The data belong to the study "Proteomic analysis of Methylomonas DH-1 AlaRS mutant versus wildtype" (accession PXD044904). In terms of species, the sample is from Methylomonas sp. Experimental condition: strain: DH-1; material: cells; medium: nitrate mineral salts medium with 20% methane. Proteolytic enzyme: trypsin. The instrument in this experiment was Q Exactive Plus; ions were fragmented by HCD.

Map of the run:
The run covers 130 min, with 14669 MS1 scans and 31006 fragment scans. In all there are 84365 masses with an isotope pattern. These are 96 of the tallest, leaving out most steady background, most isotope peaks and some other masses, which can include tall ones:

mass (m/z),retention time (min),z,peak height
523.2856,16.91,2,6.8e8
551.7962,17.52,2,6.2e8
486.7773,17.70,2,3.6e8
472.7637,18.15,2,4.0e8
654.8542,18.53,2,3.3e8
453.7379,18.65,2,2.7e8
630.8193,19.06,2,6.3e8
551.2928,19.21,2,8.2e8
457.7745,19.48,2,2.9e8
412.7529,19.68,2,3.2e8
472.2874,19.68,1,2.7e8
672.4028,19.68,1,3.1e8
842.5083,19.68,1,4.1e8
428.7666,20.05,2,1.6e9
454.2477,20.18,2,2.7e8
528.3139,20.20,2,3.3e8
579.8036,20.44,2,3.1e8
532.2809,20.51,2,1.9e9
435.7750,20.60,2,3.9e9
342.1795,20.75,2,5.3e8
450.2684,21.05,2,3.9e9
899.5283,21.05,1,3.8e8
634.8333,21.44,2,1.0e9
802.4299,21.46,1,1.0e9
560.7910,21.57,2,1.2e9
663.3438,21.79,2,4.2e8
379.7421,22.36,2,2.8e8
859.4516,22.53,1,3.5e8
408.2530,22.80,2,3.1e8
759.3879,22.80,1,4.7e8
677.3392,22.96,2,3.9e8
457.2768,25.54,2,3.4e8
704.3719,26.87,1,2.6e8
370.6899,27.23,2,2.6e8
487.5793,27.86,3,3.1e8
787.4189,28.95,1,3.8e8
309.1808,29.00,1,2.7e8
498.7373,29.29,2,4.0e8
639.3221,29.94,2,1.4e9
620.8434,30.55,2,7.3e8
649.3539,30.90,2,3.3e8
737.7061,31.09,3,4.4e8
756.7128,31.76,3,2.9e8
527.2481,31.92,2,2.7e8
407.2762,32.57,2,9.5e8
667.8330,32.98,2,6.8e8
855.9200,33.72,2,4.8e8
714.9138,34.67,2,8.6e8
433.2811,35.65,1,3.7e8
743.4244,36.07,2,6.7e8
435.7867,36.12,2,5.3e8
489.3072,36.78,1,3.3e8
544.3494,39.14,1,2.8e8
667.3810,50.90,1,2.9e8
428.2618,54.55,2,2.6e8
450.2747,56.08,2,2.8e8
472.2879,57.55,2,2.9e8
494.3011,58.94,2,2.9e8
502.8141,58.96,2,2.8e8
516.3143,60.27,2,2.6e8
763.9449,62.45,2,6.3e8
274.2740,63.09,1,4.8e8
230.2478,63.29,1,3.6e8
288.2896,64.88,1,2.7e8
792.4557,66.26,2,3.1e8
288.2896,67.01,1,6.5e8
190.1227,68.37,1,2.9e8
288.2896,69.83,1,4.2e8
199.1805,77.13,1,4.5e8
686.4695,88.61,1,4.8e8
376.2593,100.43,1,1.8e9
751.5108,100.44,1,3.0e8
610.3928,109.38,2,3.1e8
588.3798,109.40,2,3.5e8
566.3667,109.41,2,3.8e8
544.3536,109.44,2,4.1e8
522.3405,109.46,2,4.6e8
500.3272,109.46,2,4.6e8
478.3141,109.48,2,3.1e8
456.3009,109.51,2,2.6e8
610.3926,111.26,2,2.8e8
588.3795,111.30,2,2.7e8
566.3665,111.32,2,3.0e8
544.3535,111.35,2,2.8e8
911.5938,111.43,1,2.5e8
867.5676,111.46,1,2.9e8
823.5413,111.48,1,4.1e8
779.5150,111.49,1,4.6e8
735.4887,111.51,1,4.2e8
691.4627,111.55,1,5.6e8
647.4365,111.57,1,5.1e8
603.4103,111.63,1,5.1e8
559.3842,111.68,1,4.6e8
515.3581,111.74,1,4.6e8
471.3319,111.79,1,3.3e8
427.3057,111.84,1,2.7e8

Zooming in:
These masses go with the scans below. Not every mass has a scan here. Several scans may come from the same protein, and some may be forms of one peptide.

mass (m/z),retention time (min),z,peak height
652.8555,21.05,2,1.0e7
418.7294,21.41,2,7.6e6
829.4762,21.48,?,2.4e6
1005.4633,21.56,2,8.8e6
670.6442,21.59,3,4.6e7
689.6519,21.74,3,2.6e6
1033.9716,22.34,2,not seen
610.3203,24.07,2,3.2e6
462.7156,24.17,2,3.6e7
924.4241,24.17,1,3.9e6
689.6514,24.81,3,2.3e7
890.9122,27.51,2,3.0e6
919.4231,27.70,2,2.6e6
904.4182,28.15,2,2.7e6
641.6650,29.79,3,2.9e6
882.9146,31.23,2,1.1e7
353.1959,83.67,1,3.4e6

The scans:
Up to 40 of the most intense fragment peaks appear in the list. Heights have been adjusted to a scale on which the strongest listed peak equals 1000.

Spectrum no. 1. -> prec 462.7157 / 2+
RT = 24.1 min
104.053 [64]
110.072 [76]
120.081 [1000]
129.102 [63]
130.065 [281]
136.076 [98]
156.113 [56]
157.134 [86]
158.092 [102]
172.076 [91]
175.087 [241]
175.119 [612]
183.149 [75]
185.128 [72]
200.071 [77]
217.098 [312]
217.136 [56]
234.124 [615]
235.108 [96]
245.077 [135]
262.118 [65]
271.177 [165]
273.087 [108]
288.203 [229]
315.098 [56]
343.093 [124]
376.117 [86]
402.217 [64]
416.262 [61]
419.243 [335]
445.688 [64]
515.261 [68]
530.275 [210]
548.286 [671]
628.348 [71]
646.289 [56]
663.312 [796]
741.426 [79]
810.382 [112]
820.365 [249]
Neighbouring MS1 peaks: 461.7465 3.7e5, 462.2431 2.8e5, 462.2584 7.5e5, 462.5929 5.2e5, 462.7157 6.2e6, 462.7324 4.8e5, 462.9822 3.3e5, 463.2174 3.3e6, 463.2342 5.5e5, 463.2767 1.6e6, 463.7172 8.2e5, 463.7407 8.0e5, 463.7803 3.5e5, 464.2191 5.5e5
Ion assignments: 104.053 imm. M, 120.081 imm. F, 158.092 y1-NH3, 175.119 y1, 234.124 a2, 245.077 int DE, 262.118 b2, 271.177 y2-NH3, 288.203 y2, 376.117 int DEM, 402.217 y3-NH3, 419.243 y3, 530.275 y4-H2O, 548.286 y4, 646.289 y5-NH3, 663.312 y5, 810.382 y6
Likeliest peptide: NFDEMLR
Certainty: 99%
Source protein: Thioredoxin peroxidase (A1356_14635, A0A291IQ04, Methylomonas koyamae)

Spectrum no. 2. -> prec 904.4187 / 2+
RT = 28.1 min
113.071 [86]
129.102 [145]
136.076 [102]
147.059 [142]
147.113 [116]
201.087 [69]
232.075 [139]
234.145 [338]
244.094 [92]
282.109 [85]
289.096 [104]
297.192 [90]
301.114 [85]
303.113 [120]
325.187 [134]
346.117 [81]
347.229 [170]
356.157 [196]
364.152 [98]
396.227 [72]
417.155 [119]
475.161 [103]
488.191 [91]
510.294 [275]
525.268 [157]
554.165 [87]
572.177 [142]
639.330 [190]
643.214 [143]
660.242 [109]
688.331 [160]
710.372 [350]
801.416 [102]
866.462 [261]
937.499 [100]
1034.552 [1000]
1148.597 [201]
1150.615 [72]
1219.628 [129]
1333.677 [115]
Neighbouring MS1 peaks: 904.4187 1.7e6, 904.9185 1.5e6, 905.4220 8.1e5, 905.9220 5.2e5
Ion assignments: none made
Likeliest peptide: unidentified

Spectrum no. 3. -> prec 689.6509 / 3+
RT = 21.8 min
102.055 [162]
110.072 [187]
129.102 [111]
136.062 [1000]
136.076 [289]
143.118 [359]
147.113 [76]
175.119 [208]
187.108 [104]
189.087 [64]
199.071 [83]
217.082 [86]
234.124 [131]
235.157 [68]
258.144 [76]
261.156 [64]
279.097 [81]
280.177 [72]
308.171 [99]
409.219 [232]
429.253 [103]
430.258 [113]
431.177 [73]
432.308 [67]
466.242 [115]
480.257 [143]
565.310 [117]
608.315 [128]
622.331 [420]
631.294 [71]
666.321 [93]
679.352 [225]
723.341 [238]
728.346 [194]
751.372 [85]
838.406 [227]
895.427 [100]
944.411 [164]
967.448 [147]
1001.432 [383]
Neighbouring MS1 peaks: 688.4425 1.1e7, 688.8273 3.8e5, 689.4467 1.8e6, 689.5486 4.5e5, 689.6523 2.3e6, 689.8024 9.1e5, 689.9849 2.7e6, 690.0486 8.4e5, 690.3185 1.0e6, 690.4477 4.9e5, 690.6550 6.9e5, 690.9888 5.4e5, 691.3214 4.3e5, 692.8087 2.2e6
Ion assignments: 102.055 imm. E, 110.072 imm. H, 136.076 imm. Y, 175.119 y1, 189.087 int ES-CO, 199.071 int ES-H2O, 217.082 int ES, 279.097 int DY, 409.219 b3, 431.177 int DVES, 480.257 b4, 565.310 y5, 608.315 b5, 622.331 y6, 723.341 b6, 751.372 y7, 838.406 y8, 967.448 y9, 1001.432 b8
Likeliest peptide: (cam)-HTIAQDYDVESEGGVAYR
Certainty: 55%
Next best: H(cam)TIAQDYDVESEGGVAYR (15%); anything else (30%)
Too few site-determining ions to place the modification firmly.
Source protein: Thioredoxin peroxidase (A1356_14635, A0A291IQ04, Methylomonas koyamae), if the peptide is right

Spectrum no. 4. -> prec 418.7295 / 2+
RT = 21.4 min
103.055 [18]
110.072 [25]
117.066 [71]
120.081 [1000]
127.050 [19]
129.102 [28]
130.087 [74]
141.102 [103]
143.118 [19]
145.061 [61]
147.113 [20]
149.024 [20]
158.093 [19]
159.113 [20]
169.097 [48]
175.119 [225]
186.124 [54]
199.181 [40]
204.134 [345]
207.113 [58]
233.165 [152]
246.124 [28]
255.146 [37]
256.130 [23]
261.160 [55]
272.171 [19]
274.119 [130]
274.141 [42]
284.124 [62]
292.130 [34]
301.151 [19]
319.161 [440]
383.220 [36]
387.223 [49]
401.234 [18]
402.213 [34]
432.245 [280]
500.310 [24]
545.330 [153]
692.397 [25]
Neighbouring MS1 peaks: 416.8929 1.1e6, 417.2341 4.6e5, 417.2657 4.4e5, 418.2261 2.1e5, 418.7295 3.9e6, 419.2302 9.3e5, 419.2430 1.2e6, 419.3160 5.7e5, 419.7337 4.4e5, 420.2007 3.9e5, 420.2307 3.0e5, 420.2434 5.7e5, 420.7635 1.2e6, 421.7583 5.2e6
Ion assignments: 117.066 a2, 120.081 imm. F, 127.050 b2-H2O, 129.102 y1-H2O, 130.087 y1-NH3, 145.061 b2, 147.113 y1, 233.165 int FL-CO, 261.160 int FL, 274.119 b3-H2O, 292.130 b3, 301.151 y2-H2O, 319.161 y2, 432.245 y3, 545.330 y4, 692.397 y5
Likeliest peptide: GSFLID(cam)K
Certainty: 70%
Next best: GSFLIDK(cam) (5%); anything else (25%)
Too few site-determining ions to place the modification firmly.
Source protein: Thioredoxin peroxidase (A1356_14635, A0A291IQ04, Methylomonas koyamae), if the peptide is right

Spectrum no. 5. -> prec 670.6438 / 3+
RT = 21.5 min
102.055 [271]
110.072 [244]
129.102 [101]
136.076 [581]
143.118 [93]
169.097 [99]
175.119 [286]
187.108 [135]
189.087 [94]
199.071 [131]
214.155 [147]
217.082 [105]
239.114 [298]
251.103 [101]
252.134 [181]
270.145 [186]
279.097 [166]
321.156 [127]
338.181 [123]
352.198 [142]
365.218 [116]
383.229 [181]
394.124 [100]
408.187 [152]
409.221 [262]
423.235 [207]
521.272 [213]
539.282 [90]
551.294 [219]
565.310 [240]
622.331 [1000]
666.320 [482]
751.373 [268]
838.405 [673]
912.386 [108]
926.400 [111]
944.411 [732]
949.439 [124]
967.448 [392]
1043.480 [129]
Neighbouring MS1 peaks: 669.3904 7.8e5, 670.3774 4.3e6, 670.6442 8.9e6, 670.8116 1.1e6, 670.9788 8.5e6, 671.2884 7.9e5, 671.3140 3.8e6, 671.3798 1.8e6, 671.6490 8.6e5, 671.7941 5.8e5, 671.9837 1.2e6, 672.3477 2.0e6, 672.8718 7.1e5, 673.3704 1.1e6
Ion assignments: 102.055 imm. E, 110.072 imm. H, 136.076 imm. Y, 175.119 y1, 189.087 int ES-CO, 199.071 int ES-H2O, 217.082 int ES, 239.114 b2, 251.103 int DY-CO, 279.097 int DY, 321.156 y2-NH3, 338.181 y2, 352.198 b3, 394.124 int DYD, 409.221 y3, 423.235 b4, 551.294 b5, 565.310 y5, 622.331 y6, 666.320 b6, 751.373 y7, 838.405 y8, 926.400 b8-H2O, 944.411 b8, 949.439 y9-H2O, 967.448 y9, 1043.480 b9
Likeliest peptide: HTIAQDYDVESEGGVAYR
Certainty: 99%
Source protein: Thioredoxin peroxidase (A1356_14635, A0A291IQ04, Methylomonas koyamae)

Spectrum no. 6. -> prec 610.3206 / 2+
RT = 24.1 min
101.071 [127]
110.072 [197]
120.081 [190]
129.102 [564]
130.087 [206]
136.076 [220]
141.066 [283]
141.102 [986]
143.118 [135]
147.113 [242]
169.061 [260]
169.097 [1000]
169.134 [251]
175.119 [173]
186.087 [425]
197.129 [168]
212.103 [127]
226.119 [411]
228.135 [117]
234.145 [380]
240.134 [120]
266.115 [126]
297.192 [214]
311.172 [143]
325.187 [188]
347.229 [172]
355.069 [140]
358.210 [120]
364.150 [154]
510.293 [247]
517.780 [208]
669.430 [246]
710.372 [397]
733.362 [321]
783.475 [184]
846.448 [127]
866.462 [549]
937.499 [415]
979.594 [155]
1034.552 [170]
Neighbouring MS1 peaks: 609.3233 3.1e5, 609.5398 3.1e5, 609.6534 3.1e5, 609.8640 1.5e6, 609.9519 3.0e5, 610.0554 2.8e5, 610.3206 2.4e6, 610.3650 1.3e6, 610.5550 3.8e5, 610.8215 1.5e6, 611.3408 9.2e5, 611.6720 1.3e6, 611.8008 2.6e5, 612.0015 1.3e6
Ion assignments: 129.102 y1-H2O, 130.087 y1-NH3, 136.076 imm. Y, 147.113 y1, 169.061 b2-NH3, 186.087 b2, 226.119 int PAG, 228.135 int AGV, 234.145 y2, 266.115 b3-NH3, 325.187 int PAGV, 347.229 y3, 364.150 int AEY, 510.293 y4, 517.780 y10²⁺, 710.372 y6, 866.462 y8, 937.499 y9, 1034.552 y10
Likeliest peptide: ANPAGVAEYLSK
Certainty: 99%
Source protein: Thioredoxin peroxidase (A1356_14635, A0A291IQ04, Methylomonas koyamae)

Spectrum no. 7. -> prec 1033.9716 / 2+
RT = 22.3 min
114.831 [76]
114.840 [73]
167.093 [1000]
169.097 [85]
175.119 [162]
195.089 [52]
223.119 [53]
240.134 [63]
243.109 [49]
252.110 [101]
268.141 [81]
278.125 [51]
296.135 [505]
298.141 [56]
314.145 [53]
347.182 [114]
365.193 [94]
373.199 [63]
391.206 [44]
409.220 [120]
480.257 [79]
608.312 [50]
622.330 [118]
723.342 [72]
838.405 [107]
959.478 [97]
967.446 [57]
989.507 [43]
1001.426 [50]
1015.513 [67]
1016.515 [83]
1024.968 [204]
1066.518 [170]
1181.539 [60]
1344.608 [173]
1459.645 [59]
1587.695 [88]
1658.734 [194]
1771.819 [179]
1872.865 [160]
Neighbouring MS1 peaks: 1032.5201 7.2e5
Against scan 5, the neutral mass is about 57.02 Da heavier. The peaks in common include that scan's y1, y6, y8 and y9. Shifted by that mass: scan 5's b2 to 296.135, b3 to 409.220, b4 to 480.257, b5 to 608.312, b6 to 723.342.
Ion assignments: 167.093 a1, 175.119 y1, 195.089 b1, 268.141 a2, 278.125 b2-H2O, 296.135 b2, 391.206 b3-H2O, 409.220 b3, 480.257 b4, 608.312 b5, 622.330 y6, 723.342 b6, 838.405 y8, 967.446 y9, 1001.426 b8, 1024.968 p-H2O²⁺, 1066.518 y10, 1181.539 y11, 1344.608 y12, 1459.645 y13, 1587.695 y14, 1658.734 b15, 1771.819 y16, 1872.865 y17
Likeliest peptide: (cam)-HTIAQDYDVESEGGVAYR
Certainty: 60%
Next best: H(cam)TIAQDYDVESEGGVAYR (30%)
Too few site-determining ions to place the modification firmly.
Source protein: Thioredoxin peroxidase (A1356_14635, A0A291IQ04, Methylomonas koyamae)

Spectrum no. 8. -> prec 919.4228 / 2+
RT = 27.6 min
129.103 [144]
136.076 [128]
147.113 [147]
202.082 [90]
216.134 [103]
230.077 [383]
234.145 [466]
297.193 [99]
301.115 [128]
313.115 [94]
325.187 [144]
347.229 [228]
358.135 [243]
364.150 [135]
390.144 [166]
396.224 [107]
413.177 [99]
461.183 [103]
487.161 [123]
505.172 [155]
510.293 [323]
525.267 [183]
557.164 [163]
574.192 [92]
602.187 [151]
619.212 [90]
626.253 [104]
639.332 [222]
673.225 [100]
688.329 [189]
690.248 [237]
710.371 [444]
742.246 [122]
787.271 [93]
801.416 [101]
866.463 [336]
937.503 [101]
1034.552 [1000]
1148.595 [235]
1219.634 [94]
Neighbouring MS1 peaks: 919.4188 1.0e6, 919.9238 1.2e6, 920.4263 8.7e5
Against scan 6, this peptide measures about 618.20 Da heavier. Shared peaks include scan 6's y1, y2, y3, y4, y6, y8, y9 and y10.
Ion assignments: 129.103 y1-H2O, 136.076 imm. Y, 147.113 y1, 202.082 a2, 216.134 y2-H2O, 230.077 b2, 234.145 y2, 301.115 b3, 325.187 int PAGV, 347.229 y3, 358.135 b4, 364.150 int AEY, 390.144 int AGM(ox)N, 396.224 int PAGVA, 487.161 b5-H2O, 505.172 b5, 510.293 y4, 525.267 int PAGVAE, 602.187 b6-NH3, 619.212 b6, 626.253 b7-CH4SO, 639.332 y5, 673.225 b7-NH3, 690.248 b7, 710.371 y6, 787.271 b8-NH3, 866.463 y8, 937.503 y9, 1034.552 y10, 1148.595 y11, 1219.634 y12
Likeliest peptide: (cam)-GDAGM(ox)NANPAGVAEYLSK
Certainty: 65%
Next best: GD(cam)AGM(ox)NANPAGVAEYLSK (5%); anything else (30%)
Too few site-determining ions to place the modification firmly.
Source protein: Thioredoxin peroxidase (A1356_14635, A0A291IQ04, Methylomonas koyamae), if the peptide is right

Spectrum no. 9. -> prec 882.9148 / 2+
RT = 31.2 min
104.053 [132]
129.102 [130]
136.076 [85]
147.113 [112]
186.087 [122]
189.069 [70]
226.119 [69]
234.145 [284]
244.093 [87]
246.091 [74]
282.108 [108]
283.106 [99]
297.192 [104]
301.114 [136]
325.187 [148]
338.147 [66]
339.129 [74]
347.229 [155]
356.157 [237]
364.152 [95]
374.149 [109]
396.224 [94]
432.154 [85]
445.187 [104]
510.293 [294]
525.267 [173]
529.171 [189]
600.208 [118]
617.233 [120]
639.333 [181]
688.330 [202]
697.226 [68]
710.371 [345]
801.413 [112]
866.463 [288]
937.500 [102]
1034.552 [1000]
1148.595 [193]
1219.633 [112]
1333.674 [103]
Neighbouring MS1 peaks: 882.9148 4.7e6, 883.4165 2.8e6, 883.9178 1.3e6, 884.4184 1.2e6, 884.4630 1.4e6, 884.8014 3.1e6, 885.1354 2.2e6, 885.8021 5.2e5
Against scan 6, this peptide measures about 545.19 Da heavier. The peaks in common include scan 6's y1, y2, y3, y4, y6, y8, y9 and y10.
Ion assignments: 104.053 imm. M, 129.102 y1-H2O, 136.076 imm. Y, 147.113 y1, 186.087 int NA, 189.069 int GM, 226.119 int PAG, 234.145 y2, 244.093 b3, 246.091 int MN, 283.106 b4-H2O, 301.114 b4, 325.187 int PAGV, 347.229 y3, 364.152 int AEY, 374.149 int AGMN, 396.224 int PAGVA, 432.154 b5, 510.293 y4, 525.267 int PAGVAE, 529.171 b6-NH3, 600.208 b7-NH3, 617.233 b7, 639.333 y5, 710.371 y6, 866.463 y8, 937.500 y9, 1034.552 y10, 1148.595 y11, 1219.633 y12, 1333.674 y13
Likeliest peptide: GDAGMNANPAGVAEYLSK
Certainty: 99%
Source protein: Thioredoxin peroxidase (A1356_14635, A0A291IQ04, Methylomonas koyamae)

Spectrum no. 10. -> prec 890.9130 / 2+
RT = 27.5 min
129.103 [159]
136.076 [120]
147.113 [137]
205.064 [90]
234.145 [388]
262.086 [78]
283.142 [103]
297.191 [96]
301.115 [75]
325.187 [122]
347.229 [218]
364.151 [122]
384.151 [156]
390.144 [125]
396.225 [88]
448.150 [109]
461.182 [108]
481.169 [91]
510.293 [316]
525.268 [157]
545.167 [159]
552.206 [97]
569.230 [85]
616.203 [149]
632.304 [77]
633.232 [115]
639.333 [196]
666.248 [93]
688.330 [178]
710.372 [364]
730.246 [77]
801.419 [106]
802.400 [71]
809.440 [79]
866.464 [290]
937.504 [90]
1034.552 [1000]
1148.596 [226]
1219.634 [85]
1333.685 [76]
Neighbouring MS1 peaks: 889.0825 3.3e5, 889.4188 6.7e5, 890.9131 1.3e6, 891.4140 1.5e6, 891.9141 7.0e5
Against scan 9, this peptide measures about 16.00 Da heavier. Shared peaks include that scan's y5, y6, y8, y9, y10, y11, y12 and y13. Moved by the same mass: that scan's b5 to 448.150, b7 to 633.232.
Ion assignments: 129.103 y1-H2O, 136.076 imm. Y, 147.113 y1, 205.064 int GM(ox), 234.145 y2, 262.086 int M(ox)N, 283.142 int ANP, 301.115 b4, 325.187 int PAGV, 347.229 y3, 364.151 int AEY, 384.151 b5-CH4SO, 390.144 int AGM(ox)N, 396.225 int PAGVA, 448.150 b5, 510.293 y4, 525.268 int PAGVAE, 545.167 b6-NH3, 569.230 b7-CH4SO, 616.203 b7-NH3, 633.232 b7, 639.333 y5, 710.372 y6, 730.246 b8-NH3, 809.440 y7, 866.464 y8, 937.504 y9, 1034.552 y10, 1148.596 y11, 1219.634 y12, 1333.685 y13
Likeliest peptide: GDAGM(ox)NANPAGVAEYLSK
Certainty: 99%
Source protein: Thioredoxin peroxidase (A1356_14635, A0A291IQ04, Methylomonas koyamae)

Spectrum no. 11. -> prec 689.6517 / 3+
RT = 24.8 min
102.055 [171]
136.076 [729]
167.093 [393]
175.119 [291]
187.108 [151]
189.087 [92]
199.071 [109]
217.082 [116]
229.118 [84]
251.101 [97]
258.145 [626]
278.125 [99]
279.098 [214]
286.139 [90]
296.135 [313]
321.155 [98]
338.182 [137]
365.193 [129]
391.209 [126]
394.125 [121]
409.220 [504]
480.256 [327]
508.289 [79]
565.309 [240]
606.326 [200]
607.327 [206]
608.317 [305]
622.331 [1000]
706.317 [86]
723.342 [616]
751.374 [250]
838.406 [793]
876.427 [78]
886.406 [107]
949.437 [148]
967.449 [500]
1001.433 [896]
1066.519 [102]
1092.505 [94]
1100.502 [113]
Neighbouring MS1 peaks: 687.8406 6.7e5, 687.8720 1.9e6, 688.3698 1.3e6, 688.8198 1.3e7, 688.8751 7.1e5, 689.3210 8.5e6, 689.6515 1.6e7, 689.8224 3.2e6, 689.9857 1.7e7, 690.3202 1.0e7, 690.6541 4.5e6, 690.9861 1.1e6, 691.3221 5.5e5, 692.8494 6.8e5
Ion assignments: 102.055 imm. E, 136.076 imm. Y, 167.093 a1, 175.119 y1, 189.087 int ES-CO, 199.071 int ES-H2O, 217.082 int ES, 229.118 int VE, 251.101 int DY-CO, 278.125 b2-H2O, 279.098 int DY, 296.135 b2, 321.155 y2-NH3, 338.182 y2, 391.209 b3-H2O, 394.125 int DYD, 409.220 b3, 480.256 b4, 508.289 y4, 565.309 y5, 608.317 b5, 622.331 y6, 706.317 b6-NH3, 723.342 b6, 751.374 y7, 838.406 y8, 886.406 b7, 949.437 y9-H2O, 967.449 y9, 1001.433 b8, 1066.519 y10, 1100.502 b9
Likeliest peptide: (cam)-HTIAQDYDVESEGGVAYR
Certainty: 40%
Next best: H(cam)TIAQDYDVESEGGVAYR (35%); anything else (25%)
Too few site-determining ions to place the modification firmly.
Source protein: Thioredoxin peroxidase (A1356_14635, A0A291IQ04, Methylomonas koyamae), if the peptide is right

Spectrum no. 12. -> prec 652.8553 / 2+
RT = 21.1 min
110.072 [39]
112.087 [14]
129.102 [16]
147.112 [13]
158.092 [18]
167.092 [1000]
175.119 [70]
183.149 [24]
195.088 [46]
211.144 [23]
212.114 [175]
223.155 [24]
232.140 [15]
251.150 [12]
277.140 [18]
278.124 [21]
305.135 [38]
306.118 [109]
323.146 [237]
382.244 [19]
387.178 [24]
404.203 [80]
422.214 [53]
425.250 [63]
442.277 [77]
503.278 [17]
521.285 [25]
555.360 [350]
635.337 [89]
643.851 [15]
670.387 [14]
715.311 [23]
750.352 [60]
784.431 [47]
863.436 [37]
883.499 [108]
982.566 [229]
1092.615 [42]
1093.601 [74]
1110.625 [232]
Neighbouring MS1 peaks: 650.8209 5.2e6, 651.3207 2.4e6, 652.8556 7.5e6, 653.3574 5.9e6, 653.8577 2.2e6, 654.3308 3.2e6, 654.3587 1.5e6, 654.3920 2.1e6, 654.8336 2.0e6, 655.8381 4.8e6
Ion assignments: 110.072 imm. H, 112.087 imm. R-NH3, 158.092 y1-NH3, 167.092 a1, 175.119 y1, 183.149 int LP-CO, 195.088 b1, 211.144 int LP, 232.140 y2, 305.135 b2-H2O, 306.118 b2-NH3, 323.146 b2, 404.203 b3-H2O, 422.214 b3, 425.250 y4-NH3, 442.277 y4, 521.285 b4, 555.360 y5, 643.851 p-H2O²⁺, 670.387 y6, 750.352 b6, 784.431 y7, 863.436 b7, 883.499 y8, 982.566 y9, 1092.615 y10-H2O, 1093.601 y10-NH3, 1110.625 y10
Likeliest peptide: (cam)-HQVVNDLPLGR
Certainty: 50%
Next best: H(cam)QVVNDLPLGR (40%)
Too few site-determining ions to place the modification firmly.
Source protein: Thioredoxin peroxidase (A1356_14635, A0A291IQ04, Methylomonas koyamae)

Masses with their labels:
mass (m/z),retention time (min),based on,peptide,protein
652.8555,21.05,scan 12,(cam)-HQVVNDLPLGR (site uncertain),Thioredoxin peroxidase (A0A291IQ04)
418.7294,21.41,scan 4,GSFLID(cam)K (uncertain),"Thioredoxin peroxidase (A0A291IQ04), if the peptide is right"
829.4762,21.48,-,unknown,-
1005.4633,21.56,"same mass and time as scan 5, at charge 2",HTIAQDYDVESEGGVAYR,Thioredoxin peroxidase (A0A291IQ04)
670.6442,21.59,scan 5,HTIAQDYDVESEGGVAYR,Thioredoxin peroxidase (A0A291IQ04)
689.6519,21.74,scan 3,(cam)-HTIAQDYDVESEGGVAYR (uncertain),"Thioredoxin peroxidase (A0A291IQ04), if the peptide is right"
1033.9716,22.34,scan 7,(cam)-HTIAQDYDVESEGGVAYR (site uncertain),Thioredoxin peroxidase (A0A291IQ04)
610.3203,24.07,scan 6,ANPAGVAEYLSK,Thioredoxin peroxidase (A0A291IQ04)
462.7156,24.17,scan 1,NFDEMLR,Thioredoxin peroxidase (A0A291IQ04)
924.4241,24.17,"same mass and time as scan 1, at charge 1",NFDEMLR,Thioredoxin peroxidase (A0A291IQ04)
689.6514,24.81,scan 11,(cam)-HTIAQDYDVESEGGVAYR (only a guess),"Thioredoxin peroxidase (A0A291IQ04), if the peptide is right"
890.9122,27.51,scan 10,GDAGM(ox)NANPAGVAEYLSK,Thioredoxin peroxidase (A0A291IQ04)
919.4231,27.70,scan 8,(cam)-GDAGM(ox)NANPAGVAEYLSK (uncertain),"Thioredoxin peroxidase (A0A291IQ04), if the peptide is right"
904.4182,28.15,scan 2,unknown,-
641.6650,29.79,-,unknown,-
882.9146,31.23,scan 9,GDAGMNANPAGVAEYLSK,Thioredoxin peroxidase (A0A291IQ04)
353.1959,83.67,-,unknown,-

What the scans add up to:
- Scans 1, 5, 6, 7, 9, 10 and 12: 5 peptides of Thioredoxin peroxidase (A1356_14635, A0A291IQ04, Methylomonas koyamae). These scans cover residues 109-126, 139-156 and 178-195 of its 200 residues. Scans 3, 4, 8 and 11 may belong here too.